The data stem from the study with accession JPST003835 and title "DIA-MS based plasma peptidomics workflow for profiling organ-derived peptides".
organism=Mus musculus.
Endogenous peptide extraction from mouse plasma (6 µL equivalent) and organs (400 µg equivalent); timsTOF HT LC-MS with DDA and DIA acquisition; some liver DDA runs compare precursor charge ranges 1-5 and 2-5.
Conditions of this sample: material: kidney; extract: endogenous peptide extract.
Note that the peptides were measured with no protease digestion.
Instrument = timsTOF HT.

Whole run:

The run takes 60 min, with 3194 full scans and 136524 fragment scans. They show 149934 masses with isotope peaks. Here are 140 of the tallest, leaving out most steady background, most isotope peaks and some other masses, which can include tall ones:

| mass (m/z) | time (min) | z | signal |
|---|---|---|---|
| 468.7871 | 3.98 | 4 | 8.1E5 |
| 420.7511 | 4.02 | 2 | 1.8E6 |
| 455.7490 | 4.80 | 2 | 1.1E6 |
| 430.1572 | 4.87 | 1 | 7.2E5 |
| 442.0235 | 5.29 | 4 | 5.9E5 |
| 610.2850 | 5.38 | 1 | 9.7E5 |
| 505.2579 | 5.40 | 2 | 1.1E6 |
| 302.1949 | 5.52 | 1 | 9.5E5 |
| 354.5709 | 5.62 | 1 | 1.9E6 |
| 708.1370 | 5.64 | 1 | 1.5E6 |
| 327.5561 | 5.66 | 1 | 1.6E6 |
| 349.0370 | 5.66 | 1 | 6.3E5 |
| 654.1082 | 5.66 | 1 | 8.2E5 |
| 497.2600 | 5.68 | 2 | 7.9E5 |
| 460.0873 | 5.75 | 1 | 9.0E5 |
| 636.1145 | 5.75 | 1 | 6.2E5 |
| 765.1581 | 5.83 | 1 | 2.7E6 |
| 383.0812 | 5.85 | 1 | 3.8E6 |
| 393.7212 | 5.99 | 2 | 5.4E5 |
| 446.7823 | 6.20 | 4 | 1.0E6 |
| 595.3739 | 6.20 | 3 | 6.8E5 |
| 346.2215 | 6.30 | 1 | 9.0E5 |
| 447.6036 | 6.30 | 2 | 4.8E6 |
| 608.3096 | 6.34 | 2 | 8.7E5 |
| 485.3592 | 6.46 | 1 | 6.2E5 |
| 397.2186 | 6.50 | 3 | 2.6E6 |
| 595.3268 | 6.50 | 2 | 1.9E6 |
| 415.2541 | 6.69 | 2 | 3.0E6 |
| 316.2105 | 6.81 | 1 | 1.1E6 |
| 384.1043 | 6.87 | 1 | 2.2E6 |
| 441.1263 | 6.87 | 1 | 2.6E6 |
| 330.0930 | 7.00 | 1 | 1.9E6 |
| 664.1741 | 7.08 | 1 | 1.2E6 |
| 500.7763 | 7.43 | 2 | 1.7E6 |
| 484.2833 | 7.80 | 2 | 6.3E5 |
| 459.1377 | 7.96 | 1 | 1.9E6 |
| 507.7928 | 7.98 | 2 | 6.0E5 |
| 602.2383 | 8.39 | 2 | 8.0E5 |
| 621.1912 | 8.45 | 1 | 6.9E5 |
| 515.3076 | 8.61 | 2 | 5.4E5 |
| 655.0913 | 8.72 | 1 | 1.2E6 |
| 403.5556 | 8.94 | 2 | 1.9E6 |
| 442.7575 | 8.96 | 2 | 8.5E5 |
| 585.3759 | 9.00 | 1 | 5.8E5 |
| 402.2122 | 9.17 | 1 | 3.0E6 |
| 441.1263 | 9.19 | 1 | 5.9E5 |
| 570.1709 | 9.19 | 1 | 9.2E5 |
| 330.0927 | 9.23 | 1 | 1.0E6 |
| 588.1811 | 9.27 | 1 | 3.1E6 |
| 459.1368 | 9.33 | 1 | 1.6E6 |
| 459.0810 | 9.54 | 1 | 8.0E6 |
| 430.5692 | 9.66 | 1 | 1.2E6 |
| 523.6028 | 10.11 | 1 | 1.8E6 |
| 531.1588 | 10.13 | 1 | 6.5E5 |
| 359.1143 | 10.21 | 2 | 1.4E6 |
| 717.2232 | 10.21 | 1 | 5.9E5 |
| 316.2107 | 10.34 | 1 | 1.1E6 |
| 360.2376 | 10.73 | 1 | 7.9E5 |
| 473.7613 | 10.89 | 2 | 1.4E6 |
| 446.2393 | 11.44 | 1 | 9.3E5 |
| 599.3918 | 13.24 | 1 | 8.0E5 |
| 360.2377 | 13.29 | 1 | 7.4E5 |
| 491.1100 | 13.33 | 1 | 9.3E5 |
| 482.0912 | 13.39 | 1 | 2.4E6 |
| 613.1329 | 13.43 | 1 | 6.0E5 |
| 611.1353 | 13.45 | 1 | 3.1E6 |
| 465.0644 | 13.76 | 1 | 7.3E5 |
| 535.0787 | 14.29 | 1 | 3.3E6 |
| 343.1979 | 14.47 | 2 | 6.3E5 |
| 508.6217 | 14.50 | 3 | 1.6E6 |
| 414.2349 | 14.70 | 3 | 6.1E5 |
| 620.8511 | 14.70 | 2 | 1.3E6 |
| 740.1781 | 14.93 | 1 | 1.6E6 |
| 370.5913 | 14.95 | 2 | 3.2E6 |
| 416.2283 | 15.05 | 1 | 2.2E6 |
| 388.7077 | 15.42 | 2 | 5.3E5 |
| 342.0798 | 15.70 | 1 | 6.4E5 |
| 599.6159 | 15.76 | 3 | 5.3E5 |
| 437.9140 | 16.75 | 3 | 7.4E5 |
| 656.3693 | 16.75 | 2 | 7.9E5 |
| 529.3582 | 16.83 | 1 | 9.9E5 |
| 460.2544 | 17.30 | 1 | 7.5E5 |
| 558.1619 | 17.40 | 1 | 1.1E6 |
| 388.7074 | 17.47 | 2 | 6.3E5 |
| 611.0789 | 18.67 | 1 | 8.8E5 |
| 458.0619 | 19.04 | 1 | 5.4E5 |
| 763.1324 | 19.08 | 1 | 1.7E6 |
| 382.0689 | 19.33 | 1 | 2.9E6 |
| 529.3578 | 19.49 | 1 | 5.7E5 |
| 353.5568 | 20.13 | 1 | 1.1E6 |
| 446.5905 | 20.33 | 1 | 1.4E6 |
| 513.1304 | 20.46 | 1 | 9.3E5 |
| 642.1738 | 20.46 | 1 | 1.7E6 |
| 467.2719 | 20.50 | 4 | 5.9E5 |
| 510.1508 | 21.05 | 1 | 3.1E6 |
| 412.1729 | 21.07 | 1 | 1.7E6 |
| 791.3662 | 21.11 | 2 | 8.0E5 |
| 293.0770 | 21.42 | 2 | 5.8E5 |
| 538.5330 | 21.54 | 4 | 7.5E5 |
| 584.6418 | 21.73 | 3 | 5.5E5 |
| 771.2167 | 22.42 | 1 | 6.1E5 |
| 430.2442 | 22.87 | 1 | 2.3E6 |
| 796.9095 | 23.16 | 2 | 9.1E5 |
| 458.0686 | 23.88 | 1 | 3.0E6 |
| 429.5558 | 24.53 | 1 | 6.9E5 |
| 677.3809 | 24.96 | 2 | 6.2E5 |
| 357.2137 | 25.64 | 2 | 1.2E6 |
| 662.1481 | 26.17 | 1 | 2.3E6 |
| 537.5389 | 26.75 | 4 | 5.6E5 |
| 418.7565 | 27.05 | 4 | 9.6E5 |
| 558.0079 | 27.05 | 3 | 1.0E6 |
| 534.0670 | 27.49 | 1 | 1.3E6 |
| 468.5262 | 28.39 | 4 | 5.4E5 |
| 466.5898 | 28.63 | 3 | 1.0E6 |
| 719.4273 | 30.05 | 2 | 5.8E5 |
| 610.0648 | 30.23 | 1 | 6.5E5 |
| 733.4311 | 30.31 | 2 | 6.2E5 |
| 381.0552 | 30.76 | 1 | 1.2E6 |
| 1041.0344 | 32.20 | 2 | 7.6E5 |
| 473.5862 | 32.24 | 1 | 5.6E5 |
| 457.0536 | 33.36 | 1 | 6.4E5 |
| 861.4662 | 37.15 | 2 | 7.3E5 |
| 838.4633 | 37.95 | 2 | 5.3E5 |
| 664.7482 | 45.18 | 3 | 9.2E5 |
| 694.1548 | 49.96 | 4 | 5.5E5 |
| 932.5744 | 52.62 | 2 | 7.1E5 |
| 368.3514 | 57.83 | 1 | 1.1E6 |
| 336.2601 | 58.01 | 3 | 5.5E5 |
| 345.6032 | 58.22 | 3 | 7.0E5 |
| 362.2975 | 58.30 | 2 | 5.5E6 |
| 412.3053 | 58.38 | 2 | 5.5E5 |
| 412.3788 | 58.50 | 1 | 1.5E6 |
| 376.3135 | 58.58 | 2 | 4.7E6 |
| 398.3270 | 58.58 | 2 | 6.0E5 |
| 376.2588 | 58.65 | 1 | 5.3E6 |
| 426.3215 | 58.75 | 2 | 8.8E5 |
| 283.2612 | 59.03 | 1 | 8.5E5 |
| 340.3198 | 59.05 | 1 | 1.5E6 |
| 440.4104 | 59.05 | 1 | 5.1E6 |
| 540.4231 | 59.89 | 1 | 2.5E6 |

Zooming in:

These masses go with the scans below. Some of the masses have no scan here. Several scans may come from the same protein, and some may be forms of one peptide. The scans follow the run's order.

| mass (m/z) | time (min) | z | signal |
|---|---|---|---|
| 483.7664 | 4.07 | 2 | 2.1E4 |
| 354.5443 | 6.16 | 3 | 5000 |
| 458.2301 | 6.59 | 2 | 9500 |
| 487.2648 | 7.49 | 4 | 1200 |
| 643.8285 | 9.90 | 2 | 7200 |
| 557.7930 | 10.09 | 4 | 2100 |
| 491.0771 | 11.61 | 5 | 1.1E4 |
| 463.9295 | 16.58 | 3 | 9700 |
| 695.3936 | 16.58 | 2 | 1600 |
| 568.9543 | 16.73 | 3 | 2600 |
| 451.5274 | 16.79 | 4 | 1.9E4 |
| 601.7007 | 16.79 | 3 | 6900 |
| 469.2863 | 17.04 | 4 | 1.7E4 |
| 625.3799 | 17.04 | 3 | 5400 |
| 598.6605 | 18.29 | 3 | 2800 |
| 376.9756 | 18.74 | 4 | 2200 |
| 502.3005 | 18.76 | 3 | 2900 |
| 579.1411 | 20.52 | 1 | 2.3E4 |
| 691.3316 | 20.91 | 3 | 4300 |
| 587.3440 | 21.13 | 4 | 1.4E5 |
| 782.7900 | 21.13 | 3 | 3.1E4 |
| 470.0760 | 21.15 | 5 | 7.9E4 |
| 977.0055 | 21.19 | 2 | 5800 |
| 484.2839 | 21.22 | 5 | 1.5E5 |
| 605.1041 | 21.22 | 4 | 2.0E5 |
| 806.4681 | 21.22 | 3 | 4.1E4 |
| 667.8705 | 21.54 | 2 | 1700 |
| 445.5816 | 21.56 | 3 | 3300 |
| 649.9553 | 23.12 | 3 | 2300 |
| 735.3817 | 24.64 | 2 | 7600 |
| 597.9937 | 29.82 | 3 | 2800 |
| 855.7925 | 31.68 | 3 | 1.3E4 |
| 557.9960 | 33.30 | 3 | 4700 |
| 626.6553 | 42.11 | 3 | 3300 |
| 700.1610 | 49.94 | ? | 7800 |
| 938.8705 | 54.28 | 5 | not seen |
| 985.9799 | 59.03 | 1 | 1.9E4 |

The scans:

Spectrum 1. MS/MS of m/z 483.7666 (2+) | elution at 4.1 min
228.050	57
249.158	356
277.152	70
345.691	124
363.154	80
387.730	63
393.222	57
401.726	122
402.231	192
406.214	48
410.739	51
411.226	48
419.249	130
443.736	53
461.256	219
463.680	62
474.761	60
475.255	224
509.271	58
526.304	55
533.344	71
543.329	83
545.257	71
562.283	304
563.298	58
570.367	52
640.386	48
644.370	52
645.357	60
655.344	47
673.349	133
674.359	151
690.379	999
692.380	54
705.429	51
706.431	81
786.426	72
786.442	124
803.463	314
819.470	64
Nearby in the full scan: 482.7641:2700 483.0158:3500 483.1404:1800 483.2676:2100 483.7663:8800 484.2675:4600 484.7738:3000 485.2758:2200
Labelled peaks:
ion	m/z
a2	249.158
b2	277.152
y6²⁺	345.691
y3	363.154
y7-H2O²⁺	393.222
b7-NH3²⁺	401.726
y7²⁺	402.231
parent-H2O²⁺	474.761
parent-NH3²⁺	475.255
b4	533.344
y5-NH3	545.257
y5	562.283
y6-NH3	673.349
y6	690.379
b6	705.429
y7-NH3	786.442
y7	803.463
b7	819.470
Rank 1: YLKKATNE
Certainty: confident, 99%

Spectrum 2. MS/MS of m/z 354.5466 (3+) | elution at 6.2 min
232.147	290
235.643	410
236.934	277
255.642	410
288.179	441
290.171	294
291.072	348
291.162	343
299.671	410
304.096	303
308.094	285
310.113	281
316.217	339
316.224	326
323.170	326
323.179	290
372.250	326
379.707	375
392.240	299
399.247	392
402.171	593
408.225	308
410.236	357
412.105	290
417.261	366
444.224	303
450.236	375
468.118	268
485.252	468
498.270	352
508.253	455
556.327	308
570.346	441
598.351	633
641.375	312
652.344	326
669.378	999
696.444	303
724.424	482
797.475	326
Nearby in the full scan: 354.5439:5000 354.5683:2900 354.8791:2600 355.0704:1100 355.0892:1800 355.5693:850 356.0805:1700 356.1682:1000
Labelled peaks:
ion	m/z
b4²⁺	235.643
b5-NH3²⁺	291.162
b5²⁺	299.671
b3	399.247
a5	570.346
b5	598.351
b6-NH3	652.344
b6	669.378
b7	797.475
Rank 1: RNKAQAKVF
Certainty: likely, 75%

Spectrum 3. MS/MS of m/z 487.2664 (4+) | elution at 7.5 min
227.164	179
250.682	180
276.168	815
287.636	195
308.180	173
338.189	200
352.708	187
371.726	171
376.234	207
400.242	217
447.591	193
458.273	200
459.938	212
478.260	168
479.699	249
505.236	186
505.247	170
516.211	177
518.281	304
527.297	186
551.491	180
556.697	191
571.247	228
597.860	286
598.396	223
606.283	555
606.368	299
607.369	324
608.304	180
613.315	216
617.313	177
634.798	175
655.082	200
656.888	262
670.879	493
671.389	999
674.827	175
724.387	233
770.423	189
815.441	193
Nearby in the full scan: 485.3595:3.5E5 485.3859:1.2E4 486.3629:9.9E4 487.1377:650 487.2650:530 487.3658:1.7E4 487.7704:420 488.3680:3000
Labelled peaks:
ion	m/z
y2	276.168
b12³⁺	447.591
y4	505.236
b11-NH3²⁺	597.860
b5	598.396
y5	606.283
b11²⁺	606.368
y11-H2O²⁺	608.304
y11²⁺	617.313
b12²⁺	670.879
y12²⁺	674.827
Rank 1: TRKIVDGRVVSETNDTR
Certainty: probable, 90%

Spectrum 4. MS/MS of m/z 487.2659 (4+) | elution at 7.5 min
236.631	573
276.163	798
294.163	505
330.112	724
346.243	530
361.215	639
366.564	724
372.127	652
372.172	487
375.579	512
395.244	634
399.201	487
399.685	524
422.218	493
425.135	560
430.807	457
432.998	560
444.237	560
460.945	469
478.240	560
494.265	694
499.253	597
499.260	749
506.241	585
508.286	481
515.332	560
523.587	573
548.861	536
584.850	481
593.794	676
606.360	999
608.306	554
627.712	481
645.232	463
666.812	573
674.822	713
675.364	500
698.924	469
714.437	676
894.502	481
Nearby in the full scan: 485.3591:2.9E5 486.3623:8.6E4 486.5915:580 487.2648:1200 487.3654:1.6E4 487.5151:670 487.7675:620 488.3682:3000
Same precursor as scan 3 and at about the same time. Shared peaks include scan 3's b11²⁺, y2 and y12²⁺.
Labelled peaks:
ion	m/z
y2	276.163
b11²⁺	606.360
y11-H2O²⁺	608.306
y12²⁺	674.822
Rank 1: TRKIVDGRVVSETNDTR
Certainty: possible, 60%

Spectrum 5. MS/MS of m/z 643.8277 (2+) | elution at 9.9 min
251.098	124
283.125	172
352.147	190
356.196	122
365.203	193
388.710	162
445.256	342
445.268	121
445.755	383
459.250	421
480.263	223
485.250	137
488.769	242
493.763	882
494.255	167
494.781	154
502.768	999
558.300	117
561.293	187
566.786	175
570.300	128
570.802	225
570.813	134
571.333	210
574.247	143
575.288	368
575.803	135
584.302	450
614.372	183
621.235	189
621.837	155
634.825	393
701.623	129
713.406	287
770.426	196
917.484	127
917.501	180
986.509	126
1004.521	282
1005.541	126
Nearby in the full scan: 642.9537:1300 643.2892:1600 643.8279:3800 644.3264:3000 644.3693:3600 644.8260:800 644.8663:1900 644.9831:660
Labelled peaks:
ion	m/z
y2	283.125
y3-H2O	352.147
b9²⁺	459.250
b10-H2O²⁺	493.763
b10-NH3²⁺	494.255
b10²⁺	502.768
b5	571.333
y5	574.247
b11-H2O²⁺	575.288
b11²⁺	584.302
parent-H2O²⁺	634.825
b7	713.406
b8	770.426
b9	917.501
b10-H2O	986.509
b10	1004.521
Rank 1: RKTGQAAGFSYT
Certainty: confident, 99%

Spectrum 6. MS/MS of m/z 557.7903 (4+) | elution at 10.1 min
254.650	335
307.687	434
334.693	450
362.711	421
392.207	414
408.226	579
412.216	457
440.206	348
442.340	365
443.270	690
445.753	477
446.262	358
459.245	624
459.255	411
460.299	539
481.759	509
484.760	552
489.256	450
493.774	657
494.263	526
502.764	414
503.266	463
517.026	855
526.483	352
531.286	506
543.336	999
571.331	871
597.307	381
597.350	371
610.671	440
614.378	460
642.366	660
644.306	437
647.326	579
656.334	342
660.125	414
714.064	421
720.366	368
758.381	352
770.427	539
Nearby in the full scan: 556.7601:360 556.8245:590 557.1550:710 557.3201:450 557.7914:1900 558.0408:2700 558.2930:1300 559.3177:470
Against scan 5, this peptide measures about 941.49 Da heavier. Shared peaks include scan 5's b5, b8, b9²⁺ and b10²⁺.
Labelled peaks:
ion	m/z
b4	443.270
b9²⁺	459.255
b10-NH3²⁺	494.263
b10²⁺	502.764
b10²⁺ isotope	503.266
y10²⁺	531.286
a5	543.336
b5	571.331
a6	614.378
b6	642.366
y12-H2O²⁺	647.326
y12²⁺	656.334
y14²⁺	758.381
b8	770.427
Rank 1: RKTGQAAGFSYTDANKNKGIT
Certainty: probable, 90%

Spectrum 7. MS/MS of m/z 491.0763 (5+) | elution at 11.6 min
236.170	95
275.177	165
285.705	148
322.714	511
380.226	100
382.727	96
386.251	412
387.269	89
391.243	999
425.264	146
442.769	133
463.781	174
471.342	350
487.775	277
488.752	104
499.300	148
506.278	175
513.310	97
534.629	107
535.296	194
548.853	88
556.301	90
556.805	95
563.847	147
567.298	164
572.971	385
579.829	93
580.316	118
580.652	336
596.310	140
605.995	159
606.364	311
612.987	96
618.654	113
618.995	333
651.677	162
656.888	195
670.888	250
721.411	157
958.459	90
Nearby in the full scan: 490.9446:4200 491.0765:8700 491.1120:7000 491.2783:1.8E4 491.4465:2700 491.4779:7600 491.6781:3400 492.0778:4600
Labelled peaks:
ion	m/z
y6-NH3²⁺	382.727
b3	386.251
y6²⁺	391.243
y3	425.264
b8²⁺	463.781
b9²⁺	513.310
y9²⁺	556.301
y9²⁺ isotope	556.805
y15³⁺	580.316
b11²⁺	606.364
y16³⁺	618.654
y17³⁺	651.677
b12²⁺	670.888
b13²⁺	721.411
Rank 1: TRKIVDGRVVSETNDTRVLRH
Certainty: confident, 99%

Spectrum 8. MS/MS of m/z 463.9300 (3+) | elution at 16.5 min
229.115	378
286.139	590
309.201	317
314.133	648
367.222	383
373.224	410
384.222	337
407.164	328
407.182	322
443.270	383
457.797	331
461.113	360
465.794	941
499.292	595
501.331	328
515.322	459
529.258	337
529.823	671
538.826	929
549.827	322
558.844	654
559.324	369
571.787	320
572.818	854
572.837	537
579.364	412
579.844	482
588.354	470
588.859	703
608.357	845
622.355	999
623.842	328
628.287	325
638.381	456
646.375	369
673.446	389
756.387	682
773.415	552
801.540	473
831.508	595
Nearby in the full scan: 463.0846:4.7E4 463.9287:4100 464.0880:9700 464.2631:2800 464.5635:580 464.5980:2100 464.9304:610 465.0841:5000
Labelled peaks:
ion	m/z
y2-NH3	229.115
b5²⁺	286.139
b3	314.133
y8-NH3²⁺	465.794
b9²⁺	499.292
y9-H2O²⁺	529.823
y9²⁺	538.826
b10²⁺	572.818
y10-NH3²⁺	579.844
y10²⁺	588.354
b11²⁺	622.355
b6	628.287
b7	756.387
Rank 1: (+42.01)-GDVEKGKKIFVQ
Certainty: confident, 99%

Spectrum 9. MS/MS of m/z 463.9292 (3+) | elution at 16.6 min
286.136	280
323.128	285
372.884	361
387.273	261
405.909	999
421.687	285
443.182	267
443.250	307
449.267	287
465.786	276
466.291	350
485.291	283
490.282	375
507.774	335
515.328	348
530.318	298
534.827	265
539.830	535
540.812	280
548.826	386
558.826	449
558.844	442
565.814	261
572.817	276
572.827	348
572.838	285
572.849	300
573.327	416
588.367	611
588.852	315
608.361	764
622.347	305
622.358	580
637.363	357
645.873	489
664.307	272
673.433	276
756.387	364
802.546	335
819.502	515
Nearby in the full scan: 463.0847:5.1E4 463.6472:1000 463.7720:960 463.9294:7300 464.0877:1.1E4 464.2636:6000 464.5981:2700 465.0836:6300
Same precursor as scan 8 and at about the same time. Shared peaks include that scan's b5²⁺, b7, b10²⁺, b11²⁺ and y10²⁺.
Labelled peaks:
ion	m/z
b5²⁺	286.136
b4	443.182
y8-NH3²⁺	465.786
b9-H2O²⁺	490.282
y9-NH3²⁺	530.318
b10²⁺	572.817
y10²⁺	588.367
b11²⁺	622.358
y11-NH3²⁺	637.363
y11²⁺	645.873
b7	756.387
y7	819.502
Rank 1: (+42.01)-GDVEKGKKIFVQ
Certainty: confident, 99%

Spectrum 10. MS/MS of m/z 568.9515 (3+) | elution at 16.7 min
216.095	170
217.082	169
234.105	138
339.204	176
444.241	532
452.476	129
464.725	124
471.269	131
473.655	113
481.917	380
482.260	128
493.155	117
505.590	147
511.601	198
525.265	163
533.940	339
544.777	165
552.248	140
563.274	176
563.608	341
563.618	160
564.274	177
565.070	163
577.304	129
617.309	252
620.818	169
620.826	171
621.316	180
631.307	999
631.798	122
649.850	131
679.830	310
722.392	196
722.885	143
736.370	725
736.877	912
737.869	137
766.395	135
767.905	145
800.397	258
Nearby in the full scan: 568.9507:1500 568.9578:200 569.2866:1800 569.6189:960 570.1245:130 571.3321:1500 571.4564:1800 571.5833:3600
Labelled peaks:
ion	m/z
y2-H2O	216.095
y2-NH3	217.082
y2	234.105
internal PLQ	339.204
y4	444.241
b4	552.248
parent-NH3³⁺	563.274
parent-NH3³⁺ isotope	563.608
y5-NH3	564.274
y10²⁺	577.304
y11²⁺	620.818
y11²⁺ isotope	621.316
b10²⁺	631.307
b11²⁺	679.830
b12²⁺	736.370
b12²⁺ isotope	736.877
y13²⁺	766.395
b13²⁺	800.397
Rank 1: (+42.01)-MYKSVSETRHPLQS
Certainty: confident, 99%

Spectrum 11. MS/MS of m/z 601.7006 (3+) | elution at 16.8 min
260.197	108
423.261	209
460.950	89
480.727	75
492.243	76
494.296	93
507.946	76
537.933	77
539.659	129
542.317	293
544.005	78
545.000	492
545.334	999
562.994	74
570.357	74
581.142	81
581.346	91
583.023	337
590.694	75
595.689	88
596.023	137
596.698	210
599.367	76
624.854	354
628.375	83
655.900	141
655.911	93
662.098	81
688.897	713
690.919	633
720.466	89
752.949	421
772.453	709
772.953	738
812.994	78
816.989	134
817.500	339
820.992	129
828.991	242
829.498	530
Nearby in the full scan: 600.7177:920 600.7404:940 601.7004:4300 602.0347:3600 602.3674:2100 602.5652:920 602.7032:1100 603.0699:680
Labelled peaks:
ion	m/z
y2	260.197
y3	423.261
y4	494.296
b10²⁺	542.317
y14³⁺	545.000
parent-H2O³⁺	595.689
parent-NH3³⁺	596.023
y11²⁺	624.854
y12²⁺	688.897
b13²⁺	690.919
y6	720.466
y13²⁺	752.949
b14²⁺	772.453
b14²⁺ isotope	772.953
y14²⁺	816.989
b15²⁺	828.991
Rank 1: GIKKKGERADLIAYLK
Certainty: confident, 99%

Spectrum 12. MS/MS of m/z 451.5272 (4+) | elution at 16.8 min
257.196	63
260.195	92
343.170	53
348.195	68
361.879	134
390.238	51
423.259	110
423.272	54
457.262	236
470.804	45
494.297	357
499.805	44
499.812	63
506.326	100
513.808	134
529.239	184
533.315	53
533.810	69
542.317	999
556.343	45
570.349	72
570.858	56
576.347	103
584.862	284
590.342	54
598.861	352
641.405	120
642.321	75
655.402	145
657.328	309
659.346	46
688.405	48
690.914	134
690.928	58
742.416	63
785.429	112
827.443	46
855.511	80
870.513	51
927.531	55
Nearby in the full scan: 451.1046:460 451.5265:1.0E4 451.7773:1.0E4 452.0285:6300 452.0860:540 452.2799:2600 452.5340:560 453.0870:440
Same neutral mass as scan 11, in a different charge state and at about the same time. The peaks in common include scan 11's b10²⁺, b13²⁺, y2, y3 and y4.
Labelled peaks:
ion	m/z
internal KK	257.196
y2	260.195
internal GER	343.170
b10³⁺	361.879
y3	423.259
y4	494.297
b10-H2O²⁺	533.315
b10-NH3²⁺	533.810
b10²⁺	542.317
b11-NH3²⁺	590.342
b11²⁺	598.861
b12²⁺	655.402
b13²⁺	690.914
Rank 1: GIKKKGERADLIAYLK
Certainty: probable, 90%

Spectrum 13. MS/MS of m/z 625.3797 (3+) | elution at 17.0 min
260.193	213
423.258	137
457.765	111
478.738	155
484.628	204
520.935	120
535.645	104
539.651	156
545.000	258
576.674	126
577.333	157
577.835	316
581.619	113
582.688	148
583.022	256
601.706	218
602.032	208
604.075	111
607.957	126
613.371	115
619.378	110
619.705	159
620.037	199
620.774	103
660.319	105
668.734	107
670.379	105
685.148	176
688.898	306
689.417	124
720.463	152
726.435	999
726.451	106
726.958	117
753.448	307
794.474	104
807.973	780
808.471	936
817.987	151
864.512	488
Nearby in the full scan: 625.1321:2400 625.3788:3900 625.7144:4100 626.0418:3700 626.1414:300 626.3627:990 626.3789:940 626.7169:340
Relative to scan 11, this peptide measures about 71.04 Da heavier. Shared peaks include that scan's y2, y3, y6, y12²⁺ and y14³⁺. Moved by the same mass, divided by the ion's charge: scan 11's b10²⁺ to 577.835 (b11²⁺ here), b13²⁺ to 726.435 (b14²⁺ here), b14²⁺ to 807.973 (b15²⁺ here), b15²⁺ to 864.512 (b16²⁺ here).
Labelled peaks:
ion	m/z
y2	260.193
y3	423.258
y14³⁺	545.000
b11²⁺	577.835
y15³⁺	582.688
y15³⁺ isotope	583.022
parent-H2O³⁺	619.378
parent-NH3³⁺	619.705
parent-NH3³⁺ isotope	620.037
y12²⁺	688.898
y6	720.463
b14²⁺	726.435
b15²⁺	807.973
y14-NH3²⁺	808.471
b16²⁺	864.512
Rank 1: AGIKKKGERADLIAYLK
Certainty: probable, 90%

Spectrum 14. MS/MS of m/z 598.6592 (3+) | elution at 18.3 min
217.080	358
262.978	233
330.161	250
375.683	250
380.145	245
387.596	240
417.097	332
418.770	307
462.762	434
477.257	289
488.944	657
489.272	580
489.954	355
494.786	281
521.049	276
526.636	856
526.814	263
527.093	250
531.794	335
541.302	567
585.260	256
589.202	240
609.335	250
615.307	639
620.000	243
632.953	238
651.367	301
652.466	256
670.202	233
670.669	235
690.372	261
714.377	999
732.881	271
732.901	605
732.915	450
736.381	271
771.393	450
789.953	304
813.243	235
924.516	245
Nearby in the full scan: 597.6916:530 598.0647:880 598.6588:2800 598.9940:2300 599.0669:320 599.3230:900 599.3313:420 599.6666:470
Labelled peaks:
ion	m/z
b2	217.080
b3	330.161
y8²⁺	462.762
y14³⁺	526.636
b10-H2O²⁺	531.794
y5	615.307
y6	714.377
y13²⁺	732.901
b7	771.393
y8	924.516
Rank 1: SEIPTKDVPIVHTETK
Certainty: probable, 90%

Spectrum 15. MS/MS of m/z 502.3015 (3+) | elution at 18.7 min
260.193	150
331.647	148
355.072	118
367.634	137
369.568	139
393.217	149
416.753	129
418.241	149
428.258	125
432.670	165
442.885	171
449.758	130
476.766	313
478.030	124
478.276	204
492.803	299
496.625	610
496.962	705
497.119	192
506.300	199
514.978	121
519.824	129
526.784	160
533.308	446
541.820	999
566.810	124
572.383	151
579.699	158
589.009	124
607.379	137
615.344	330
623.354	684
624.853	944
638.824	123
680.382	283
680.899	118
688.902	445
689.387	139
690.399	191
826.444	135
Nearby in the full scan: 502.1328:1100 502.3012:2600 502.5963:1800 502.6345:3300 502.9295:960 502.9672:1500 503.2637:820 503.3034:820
Compared with scan 12, the neutral mass is about 298.20 Da lighter. Recurring here: that scan's y2. Moved by the same mass, divided by the ion's charge: scan 12's b10²⁺ to 393.217 (b7²⁺ here), b11²⁺ to 449.758 (b8²⁺ here), b12²⁺ to 506.300 (b9²⁺ here), b13²⁺ to 541.820 (b10²⁺ here).
Labelled peaks:
ion	m/z
y2	260.193
b7²⁺	393.217
b8²⁺	449.758
parent-NH3³⁺	496.625
parent-NH3³⁺ isotope	496.962
b9²⁺	506.300
b10-NH3²⁺	533.308
b10²⁺	541.820
y5	607.379
b11²⁺	623.354
y11²⁺	624.853
y12-NH3²⁺	680.382
y12²⁺	688.902
Rank 1: KKGERADLIAYLK
Certainty: confident, 99%

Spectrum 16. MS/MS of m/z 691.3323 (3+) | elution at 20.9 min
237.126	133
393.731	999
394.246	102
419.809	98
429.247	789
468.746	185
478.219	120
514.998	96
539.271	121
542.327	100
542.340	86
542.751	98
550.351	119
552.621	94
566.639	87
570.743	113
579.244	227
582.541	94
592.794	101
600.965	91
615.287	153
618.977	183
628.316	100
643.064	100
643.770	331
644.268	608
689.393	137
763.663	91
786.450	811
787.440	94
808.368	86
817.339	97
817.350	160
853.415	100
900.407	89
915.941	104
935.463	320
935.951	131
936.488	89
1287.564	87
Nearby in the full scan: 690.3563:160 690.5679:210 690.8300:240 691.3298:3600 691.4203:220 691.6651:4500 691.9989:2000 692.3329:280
Labelled peaks:
ion	m/z
y7²⁺	393.731
y4	429.247
y5	542.327
b12²⁺	579.244
internal PGPHPE	615.287
y12²⁺	628.316
b13²⁺	643.770
y6	689.393
y7	786.450
b8	817.350
y18²⁺	935.463
Rank 1: SDPGPHPEPGEGEPFIPKGQ
Certainty: probable, 90%

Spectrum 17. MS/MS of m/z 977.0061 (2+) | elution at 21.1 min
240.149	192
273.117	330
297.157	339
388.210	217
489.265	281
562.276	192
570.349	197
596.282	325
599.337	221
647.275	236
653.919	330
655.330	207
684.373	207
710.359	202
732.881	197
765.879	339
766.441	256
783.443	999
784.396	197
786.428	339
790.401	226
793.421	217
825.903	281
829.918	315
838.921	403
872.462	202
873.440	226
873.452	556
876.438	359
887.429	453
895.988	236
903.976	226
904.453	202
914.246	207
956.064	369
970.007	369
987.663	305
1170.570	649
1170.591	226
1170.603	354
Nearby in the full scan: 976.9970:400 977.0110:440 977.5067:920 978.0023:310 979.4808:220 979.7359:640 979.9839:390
Labelled peaks:
ion	m/z
internal PAQ	297.157
y4	489.265
b7	684.373
b15²⁺	732.881
b8	783.443
b17-NH3²⁺	838.921
y8	872.462
b18²⁺	903.976
y11	1170.570
Rank 1: KPGSNLSVPSNPAQSTQLQ
Certainty: probable, 90%

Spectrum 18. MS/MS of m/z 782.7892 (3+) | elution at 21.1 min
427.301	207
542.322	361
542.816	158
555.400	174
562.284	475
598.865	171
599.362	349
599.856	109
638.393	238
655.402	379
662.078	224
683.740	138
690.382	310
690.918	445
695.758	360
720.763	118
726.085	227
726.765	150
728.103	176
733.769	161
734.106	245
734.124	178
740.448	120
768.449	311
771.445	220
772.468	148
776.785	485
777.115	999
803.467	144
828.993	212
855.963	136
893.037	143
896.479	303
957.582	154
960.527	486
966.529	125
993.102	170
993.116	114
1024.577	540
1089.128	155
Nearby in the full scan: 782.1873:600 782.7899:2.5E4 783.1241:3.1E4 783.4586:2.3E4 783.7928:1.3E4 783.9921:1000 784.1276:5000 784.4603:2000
Relative to scan 11, the neutral mass is about 543.27 Da heavier. Shared peaks include scan 11's b10²⁺, b13²⁺ and b15²⁺. Moved by the same mass, divided by the ion's charge: that scan's y2 to 803.467 (y7 here), y3 to 966.529 (y8 here), y11²⁺ to 896.479 (y16²⁺ here), y12²⁺ to 960.527 (y17²⁺ here), y13²⁺ to 1024.577 (y18²⁺ here).
Labelled peaks:
ion	m/z
b4	427.301
b10²⁺	542.322
b5	555.400
y5	562.284
b11²⁺	598.865
b12²⁺	655.402
y6	690.382
b13²⁺	690.918
y19³⁺	726.085
parent-H2O³⁺	776.785
parent-NH3³⁺	777.115
y7	803.467
b15²⁺	828.993
b16²⁺	893.037
y16²⁺	896.479
y17²⁺	960.527
y8	966.529
y18²⁺	1024.577
Rank 1: GIKKKGERADLIAYLKKATNE
Certainty: confident, 99%

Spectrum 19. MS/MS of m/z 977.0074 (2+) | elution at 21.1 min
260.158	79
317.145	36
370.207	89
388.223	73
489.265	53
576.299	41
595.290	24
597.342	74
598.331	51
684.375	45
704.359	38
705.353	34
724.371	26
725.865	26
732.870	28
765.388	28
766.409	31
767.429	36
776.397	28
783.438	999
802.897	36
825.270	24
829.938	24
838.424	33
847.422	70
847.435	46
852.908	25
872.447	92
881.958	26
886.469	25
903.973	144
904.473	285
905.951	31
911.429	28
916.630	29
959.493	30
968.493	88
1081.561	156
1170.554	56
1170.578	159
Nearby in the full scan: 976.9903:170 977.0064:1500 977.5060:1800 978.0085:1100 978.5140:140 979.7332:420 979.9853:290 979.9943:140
Same precursor as scan 17 and at about the same time. Recurring here: scan 17's b7, b8, b15²⁺, b18²⁺, y4, y8 and y11.
Labelled peaks:
ion	m/z
y2	260.158
internal QST	317.145
b4	370.207
y3	388.223
y4	489.265
y5	576.299
b6	597.342
b7	684.375
y6	704.359
b15-NH3²⁺	724.371
b15²⁺	732.870
b8-NH3	766.409
b8	783.438
b17-H2O²⁺	838.424
b17²⁺	847.435
y8	872.447
b18²⁺	903.973
b18²⁺ isotope	904.473
parent-NH3²⁺	968.493
b11	1081.561
y11	1170.578
Rank 1: KPGSNLSVPSNPAQSTQLQ
Certainty: confident, 99%

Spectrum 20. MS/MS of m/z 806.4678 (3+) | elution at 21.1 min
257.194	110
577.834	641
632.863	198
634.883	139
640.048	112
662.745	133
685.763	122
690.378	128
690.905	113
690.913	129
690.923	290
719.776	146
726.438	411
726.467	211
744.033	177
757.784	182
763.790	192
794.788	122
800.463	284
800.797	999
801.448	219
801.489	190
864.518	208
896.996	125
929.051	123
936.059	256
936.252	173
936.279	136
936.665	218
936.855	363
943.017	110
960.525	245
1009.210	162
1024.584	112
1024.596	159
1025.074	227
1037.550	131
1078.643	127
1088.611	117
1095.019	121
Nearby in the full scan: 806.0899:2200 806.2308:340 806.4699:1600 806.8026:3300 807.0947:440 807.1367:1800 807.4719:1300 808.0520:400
Against scan 18, the neutral mass is about 71.04 Da heavier. Shared peaks include scan 18's y6, y17²⁺ and y18²⁺. Shifted by that mass, divided by the ion's charge: scan 18's b10²⁺ to 577.834 (b11²⁺ here), b12²⁺ to 690.923 (b13²⁺ here), b13²⁺ to 726.438 (b14²⁺ here), b15²⁺ to 864.518 (b16²⁺ here), y8 to 1037.550 (y9 here).
Labelled peaks:
ion	m/z
b11²⁺	577.834
y6	690.378
b13²⁺	690.923
b14²⁺	726.438
parent-H2O³⁺	800.463
parent-NH3³⁺	800.797
b16²⁺	864.518
y17²⁺	960.525
y18²⁺	1024.584
y9	1037.550
b20²⁺	1078.643
y19²⁺	1088.611
Rank 1: AGIKKKGERADLIAYLKKATNE
Certainty: probable, 90%

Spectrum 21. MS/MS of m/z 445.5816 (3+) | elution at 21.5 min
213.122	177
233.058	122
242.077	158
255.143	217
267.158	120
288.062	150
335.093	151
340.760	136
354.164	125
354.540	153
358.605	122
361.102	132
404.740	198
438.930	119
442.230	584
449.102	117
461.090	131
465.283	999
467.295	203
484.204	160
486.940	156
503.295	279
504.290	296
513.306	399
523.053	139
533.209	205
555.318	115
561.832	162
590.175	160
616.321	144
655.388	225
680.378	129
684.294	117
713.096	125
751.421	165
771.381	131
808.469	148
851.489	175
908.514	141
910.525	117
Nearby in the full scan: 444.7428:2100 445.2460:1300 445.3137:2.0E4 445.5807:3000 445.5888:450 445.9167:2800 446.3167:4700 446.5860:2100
Compared with scan 14, the neutral mass is about 459.23 Da lighter. The peaks in common include scan 14's b7. Moved by the same mass, divided by the ion's charge: that scan's y6 to 255.143 (y2 here), y8 to 465.283 (y4 here), y13²⁺ to 503.295 (y9²⁺ here).
Labelled peaks:
ion	m/z
y2	255.143
internal PTKD	442.230
y4	465.283
y9²⁺	503.295
b7	771.381
y8	908.514
Rank 1: SEIPTKDVPIVH
Certainty: probable, 90%

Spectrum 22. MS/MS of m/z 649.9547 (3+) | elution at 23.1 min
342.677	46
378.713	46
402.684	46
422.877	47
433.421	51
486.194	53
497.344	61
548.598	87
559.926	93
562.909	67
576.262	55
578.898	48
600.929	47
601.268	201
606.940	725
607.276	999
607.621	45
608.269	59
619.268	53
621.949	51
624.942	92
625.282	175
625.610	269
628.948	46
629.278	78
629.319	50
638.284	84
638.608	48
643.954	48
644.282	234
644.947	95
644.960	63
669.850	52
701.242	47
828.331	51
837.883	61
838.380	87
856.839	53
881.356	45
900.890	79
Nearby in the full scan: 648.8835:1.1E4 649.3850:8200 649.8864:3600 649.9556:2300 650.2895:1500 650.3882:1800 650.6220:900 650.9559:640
Labelled peaks: no ion series assigned
Rank 1: none found

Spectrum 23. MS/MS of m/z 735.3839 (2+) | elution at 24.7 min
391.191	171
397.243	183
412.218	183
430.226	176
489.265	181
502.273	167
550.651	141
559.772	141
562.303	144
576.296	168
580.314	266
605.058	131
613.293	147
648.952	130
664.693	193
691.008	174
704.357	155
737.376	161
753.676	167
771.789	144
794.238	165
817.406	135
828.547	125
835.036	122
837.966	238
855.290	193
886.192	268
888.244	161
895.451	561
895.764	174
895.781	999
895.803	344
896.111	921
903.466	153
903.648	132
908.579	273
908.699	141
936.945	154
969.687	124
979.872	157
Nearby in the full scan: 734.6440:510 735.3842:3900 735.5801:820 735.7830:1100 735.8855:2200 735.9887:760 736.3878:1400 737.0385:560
Relative to scan 19, this peptide measures about 483.25 Da lighter. The peaks in common include scan 19's y4, y5 and y6.
Labelled peaks:
ion	m/z
b4	397.243
y4	489.265
y5	576.296
b6-H2O	580.314
y6	704.357
Rank 1: LSVPSNPAQSTQLQ
Certainty: probable, 90%

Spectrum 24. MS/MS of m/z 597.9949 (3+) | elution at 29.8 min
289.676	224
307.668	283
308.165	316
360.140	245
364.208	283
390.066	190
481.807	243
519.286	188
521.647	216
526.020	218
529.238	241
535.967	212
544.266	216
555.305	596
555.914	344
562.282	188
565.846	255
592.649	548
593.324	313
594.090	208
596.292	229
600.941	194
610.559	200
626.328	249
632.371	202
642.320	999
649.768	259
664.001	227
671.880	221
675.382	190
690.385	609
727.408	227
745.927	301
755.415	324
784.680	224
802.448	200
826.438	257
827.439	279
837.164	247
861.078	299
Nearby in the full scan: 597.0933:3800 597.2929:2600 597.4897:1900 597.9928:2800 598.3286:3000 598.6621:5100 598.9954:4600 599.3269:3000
Labelled peaks:
ion	m/z
y9²⁺	519.286
b5	529.238
y5-H2O	544.266
y5	562.282
y11²⁺	632.371
b6	642.320
y6	690.385
a7	727.408
b7	755.415
b8	826.438
Rank 1: GERADLIAYLKKATNE
Certainty: probable, 90%

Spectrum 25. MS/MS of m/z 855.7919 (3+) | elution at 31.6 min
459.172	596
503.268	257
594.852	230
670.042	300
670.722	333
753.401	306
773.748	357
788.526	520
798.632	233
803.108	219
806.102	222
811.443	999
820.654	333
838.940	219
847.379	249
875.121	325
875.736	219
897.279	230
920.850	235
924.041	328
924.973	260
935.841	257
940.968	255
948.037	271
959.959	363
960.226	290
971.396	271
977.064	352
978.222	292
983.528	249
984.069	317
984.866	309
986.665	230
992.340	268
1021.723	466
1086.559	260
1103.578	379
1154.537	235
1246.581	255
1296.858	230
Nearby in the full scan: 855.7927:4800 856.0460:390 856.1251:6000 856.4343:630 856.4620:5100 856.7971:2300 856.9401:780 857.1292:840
Labelled peaks:
ion	m/z
b4	459.172
b17²⁺	924.973
b20²⁺	1103.578
Rank 1: (+42.01)-TEADVNPKAYPLADAHLTKKLLD
Certainty: possible, 50%
Next best: MYRSTKGASKARRDQINAEIRN (unlikely, 15%)
The evidence is split between these peptides.

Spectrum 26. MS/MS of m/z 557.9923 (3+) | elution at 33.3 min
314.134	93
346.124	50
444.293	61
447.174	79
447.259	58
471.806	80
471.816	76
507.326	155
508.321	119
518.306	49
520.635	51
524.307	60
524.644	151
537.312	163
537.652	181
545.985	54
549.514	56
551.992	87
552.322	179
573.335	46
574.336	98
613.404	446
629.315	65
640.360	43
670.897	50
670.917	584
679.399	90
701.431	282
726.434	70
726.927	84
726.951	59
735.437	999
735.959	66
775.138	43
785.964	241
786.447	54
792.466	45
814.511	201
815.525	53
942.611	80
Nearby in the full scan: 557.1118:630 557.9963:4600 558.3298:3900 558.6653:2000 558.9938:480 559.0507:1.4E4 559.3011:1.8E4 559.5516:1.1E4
Labelled peaks:
ion	m/z
b3-H2O	314.134
internal TED	346.124
y4	444.293
b4	447.174
y8²⁺	471.806
y9²⁺	507.326
parent-H2O³⁺	551.992
parent-NH3³⁺	552.322
y5	573.335
y11²⁺	613.404
y12²⁺	670.917
y6	701.431
y13-H2O²⁺	726.434
y13-NH3²⁺	726.927
y13²⁺	735.437
y14²⁺	785.964
y7	814.511
y8	942.611
Rank 1: TTEDLVAKLKEVGRI
Certainty: confident, 99%

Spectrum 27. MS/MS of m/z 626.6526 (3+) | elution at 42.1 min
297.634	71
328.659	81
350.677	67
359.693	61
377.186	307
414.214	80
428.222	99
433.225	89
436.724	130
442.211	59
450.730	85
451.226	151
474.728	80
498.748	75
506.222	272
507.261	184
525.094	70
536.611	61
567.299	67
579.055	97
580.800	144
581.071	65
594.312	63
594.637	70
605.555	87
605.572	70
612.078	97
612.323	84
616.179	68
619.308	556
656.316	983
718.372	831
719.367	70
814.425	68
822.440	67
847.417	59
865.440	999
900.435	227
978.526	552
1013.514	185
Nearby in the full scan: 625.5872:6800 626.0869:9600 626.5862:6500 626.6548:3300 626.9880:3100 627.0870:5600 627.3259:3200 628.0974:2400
Labelled peaks:
ion	m/z
b5²⁺	328.659
y6²⁺	359.693
b6²⁺	377.186
b3	414.214
y7²⁺	433.225
b7-NH3²⁺	442.211
b7²⁺	450.730
b8-NH3²⁺	498.748
y4	506.222
b8²⁺	507.261
b9²⁺	580.800
y5	619.308
b5	656.316
y6	718.372
b13²⁺	822.440
y7-H2O	847.417
y7	865.440
b7	900.435
y8	978.526
b8	1013.514
Rank 1: YHLNQPFLFVLRDTD
Certainty: possible, 45%
Next best: YHLNQPFIFVLRDTD (possible, 45%)
These differ only by I and L, which have the same mass.

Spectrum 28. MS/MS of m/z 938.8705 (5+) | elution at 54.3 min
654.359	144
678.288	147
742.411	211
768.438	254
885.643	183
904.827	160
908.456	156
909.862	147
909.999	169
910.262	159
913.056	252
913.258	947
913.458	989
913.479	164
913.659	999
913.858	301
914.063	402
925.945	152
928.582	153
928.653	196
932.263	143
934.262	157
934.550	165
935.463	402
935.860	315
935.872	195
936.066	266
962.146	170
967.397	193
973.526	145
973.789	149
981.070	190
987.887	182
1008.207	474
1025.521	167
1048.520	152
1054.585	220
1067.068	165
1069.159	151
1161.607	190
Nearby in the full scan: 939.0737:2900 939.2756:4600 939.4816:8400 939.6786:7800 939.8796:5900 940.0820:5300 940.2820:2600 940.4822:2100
Labelled peaks: no ion series assigned
Rank 1: unknown

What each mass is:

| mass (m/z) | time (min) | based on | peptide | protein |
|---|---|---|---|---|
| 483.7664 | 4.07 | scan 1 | YLKKATNE | Cycs |
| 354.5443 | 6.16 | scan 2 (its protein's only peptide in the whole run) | RNKAQAKVF (uncertain) | Igbp1, if the peptide is right (rests on one peptide) |
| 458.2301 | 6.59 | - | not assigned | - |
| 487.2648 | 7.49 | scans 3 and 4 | TRKIVDGRVVSETNDTR | Krt18 (or a close relative) |
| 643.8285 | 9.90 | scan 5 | RKTGQAAGFSYT | Cycs |
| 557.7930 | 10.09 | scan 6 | RKTGQAAGFSYTDANKNKGIT | Cycs |
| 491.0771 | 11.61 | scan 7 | TRKIVDGRVVSETNDTRVLRH | Krt18 (or a close relative) |
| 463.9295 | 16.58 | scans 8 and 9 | (+42.01)-GDVEKGKKIFVQ | Cycs |
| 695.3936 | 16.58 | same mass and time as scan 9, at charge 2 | (+42.01)-GDVEKGKKIFVQ | Cycs |
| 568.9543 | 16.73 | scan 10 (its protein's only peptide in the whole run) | (+42.01)-MYKSVSETRHPLQS | Tbc1d5 (rests on one peptide) |
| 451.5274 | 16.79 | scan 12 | GIKKKGERADLIAYLK | Cycs |
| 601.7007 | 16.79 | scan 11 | GIKKKGERADLIAYLK | Cycs |
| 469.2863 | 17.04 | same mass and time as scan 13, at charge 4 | AGIKKKGERADLIAYLK | Cycs |
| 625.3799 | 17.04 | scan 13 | AGIKKKGERADLIAYLK | Cycs |
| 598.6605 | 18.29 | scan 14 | SEIPTKDVPIVHTETK | Epb41 |
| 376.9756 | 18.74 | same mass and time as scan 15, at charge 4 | KKGERADLIAYLK | Cycs |
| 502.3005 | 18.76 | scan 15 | KKGERADLIAYLK | Cycs |
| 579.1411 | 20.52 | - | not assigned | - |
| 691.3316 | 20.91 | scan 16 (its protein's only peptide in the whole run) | SDPGPHPEPGEGEPFIPKGQ | Slc9a1 (rests on one peptide) |
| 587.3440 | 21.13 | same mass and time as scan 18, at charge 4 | GIKKKGERADLIAYLKKATNE | Cycs |
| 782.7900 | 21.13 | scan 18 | GIKKKGERADLIAYLKKATNE | Cycs |
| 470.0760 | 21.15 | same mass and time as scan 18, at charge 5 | GIKKKGERADLIAYLKKATNE | Cycs |
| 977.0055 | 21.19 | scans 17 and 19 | KPGSNLSVPSNPAQSTQLQ | Pacsin2 |
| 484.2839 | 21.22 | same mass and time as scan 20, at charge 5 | AGIKKKGERADLIAYLKKATNE | Cycs |
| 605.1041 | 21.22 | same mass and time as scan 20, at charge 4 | AGIKKKGERADLIAYLKKATNE | Cycs |
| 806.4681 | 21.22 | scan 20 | AGIKKKGERADLIAYLKKATNE | Cycs |
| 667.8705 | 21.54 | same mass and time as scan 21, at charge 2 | SEIPTKDVPIVH | Epb41 |
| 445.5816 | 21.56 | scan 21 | SEIPTKDVPIVH | Epb41 |
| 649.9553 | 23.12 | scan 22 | not assigned | - |
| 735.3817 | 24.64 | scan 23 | LSVPSNPAQSTQLQ | Pacsin2 |
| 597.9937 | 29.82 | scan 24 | GERADLIAYLKKATNE | Cycs |
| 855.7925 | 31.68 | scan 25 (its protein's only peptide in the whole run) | (+42.01)-TEADVNPKAYPLADAHLTKKLLD (only a guess) | Snu13, if the peptide is right (rests on one peptide) |
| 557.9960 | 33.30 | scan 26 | TTEDLVAKLKEVGRI | Etfb |
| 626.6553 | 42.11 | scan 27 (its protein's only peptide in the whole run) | YHLNQPFLFVLRDTD (I or L uncertain) | Serpinf1 (rests on one peptide) |
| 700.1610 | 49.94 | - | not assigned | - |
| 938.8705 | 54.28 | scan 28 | not assigned | - |
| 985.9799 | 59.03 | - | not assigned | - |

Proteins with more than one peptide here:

- Scans 1, 5, 6, 8, 9, 11, 12, 13, 15, 18, 20 and 24: 10 peptides of Cytochrome c, somatic (Cycs, P62897). These scans cover residues 2-13, 39-59 and 84-105 of its 105 residues.
- Scans 3 and 7: 2 peptides of Keratin, type I cytoskeletal 18 (Krt18, P05784). These scans cover residues 403-423 of its 423 residues. Scan 4 may belong here too.
- Scans 14 and 21: 2 peptides of Protein 4.1 (Epb41, P48193). These scans cover residues 742-757 of its 858 residues.
- Scans 17, 19 and 23: 2 peptides of Protein kinase C and casein kinase substrate in neurons protein 2 (Pacsin2, Q9WVE8). These scans cover residues 340-358 of its 486 residues.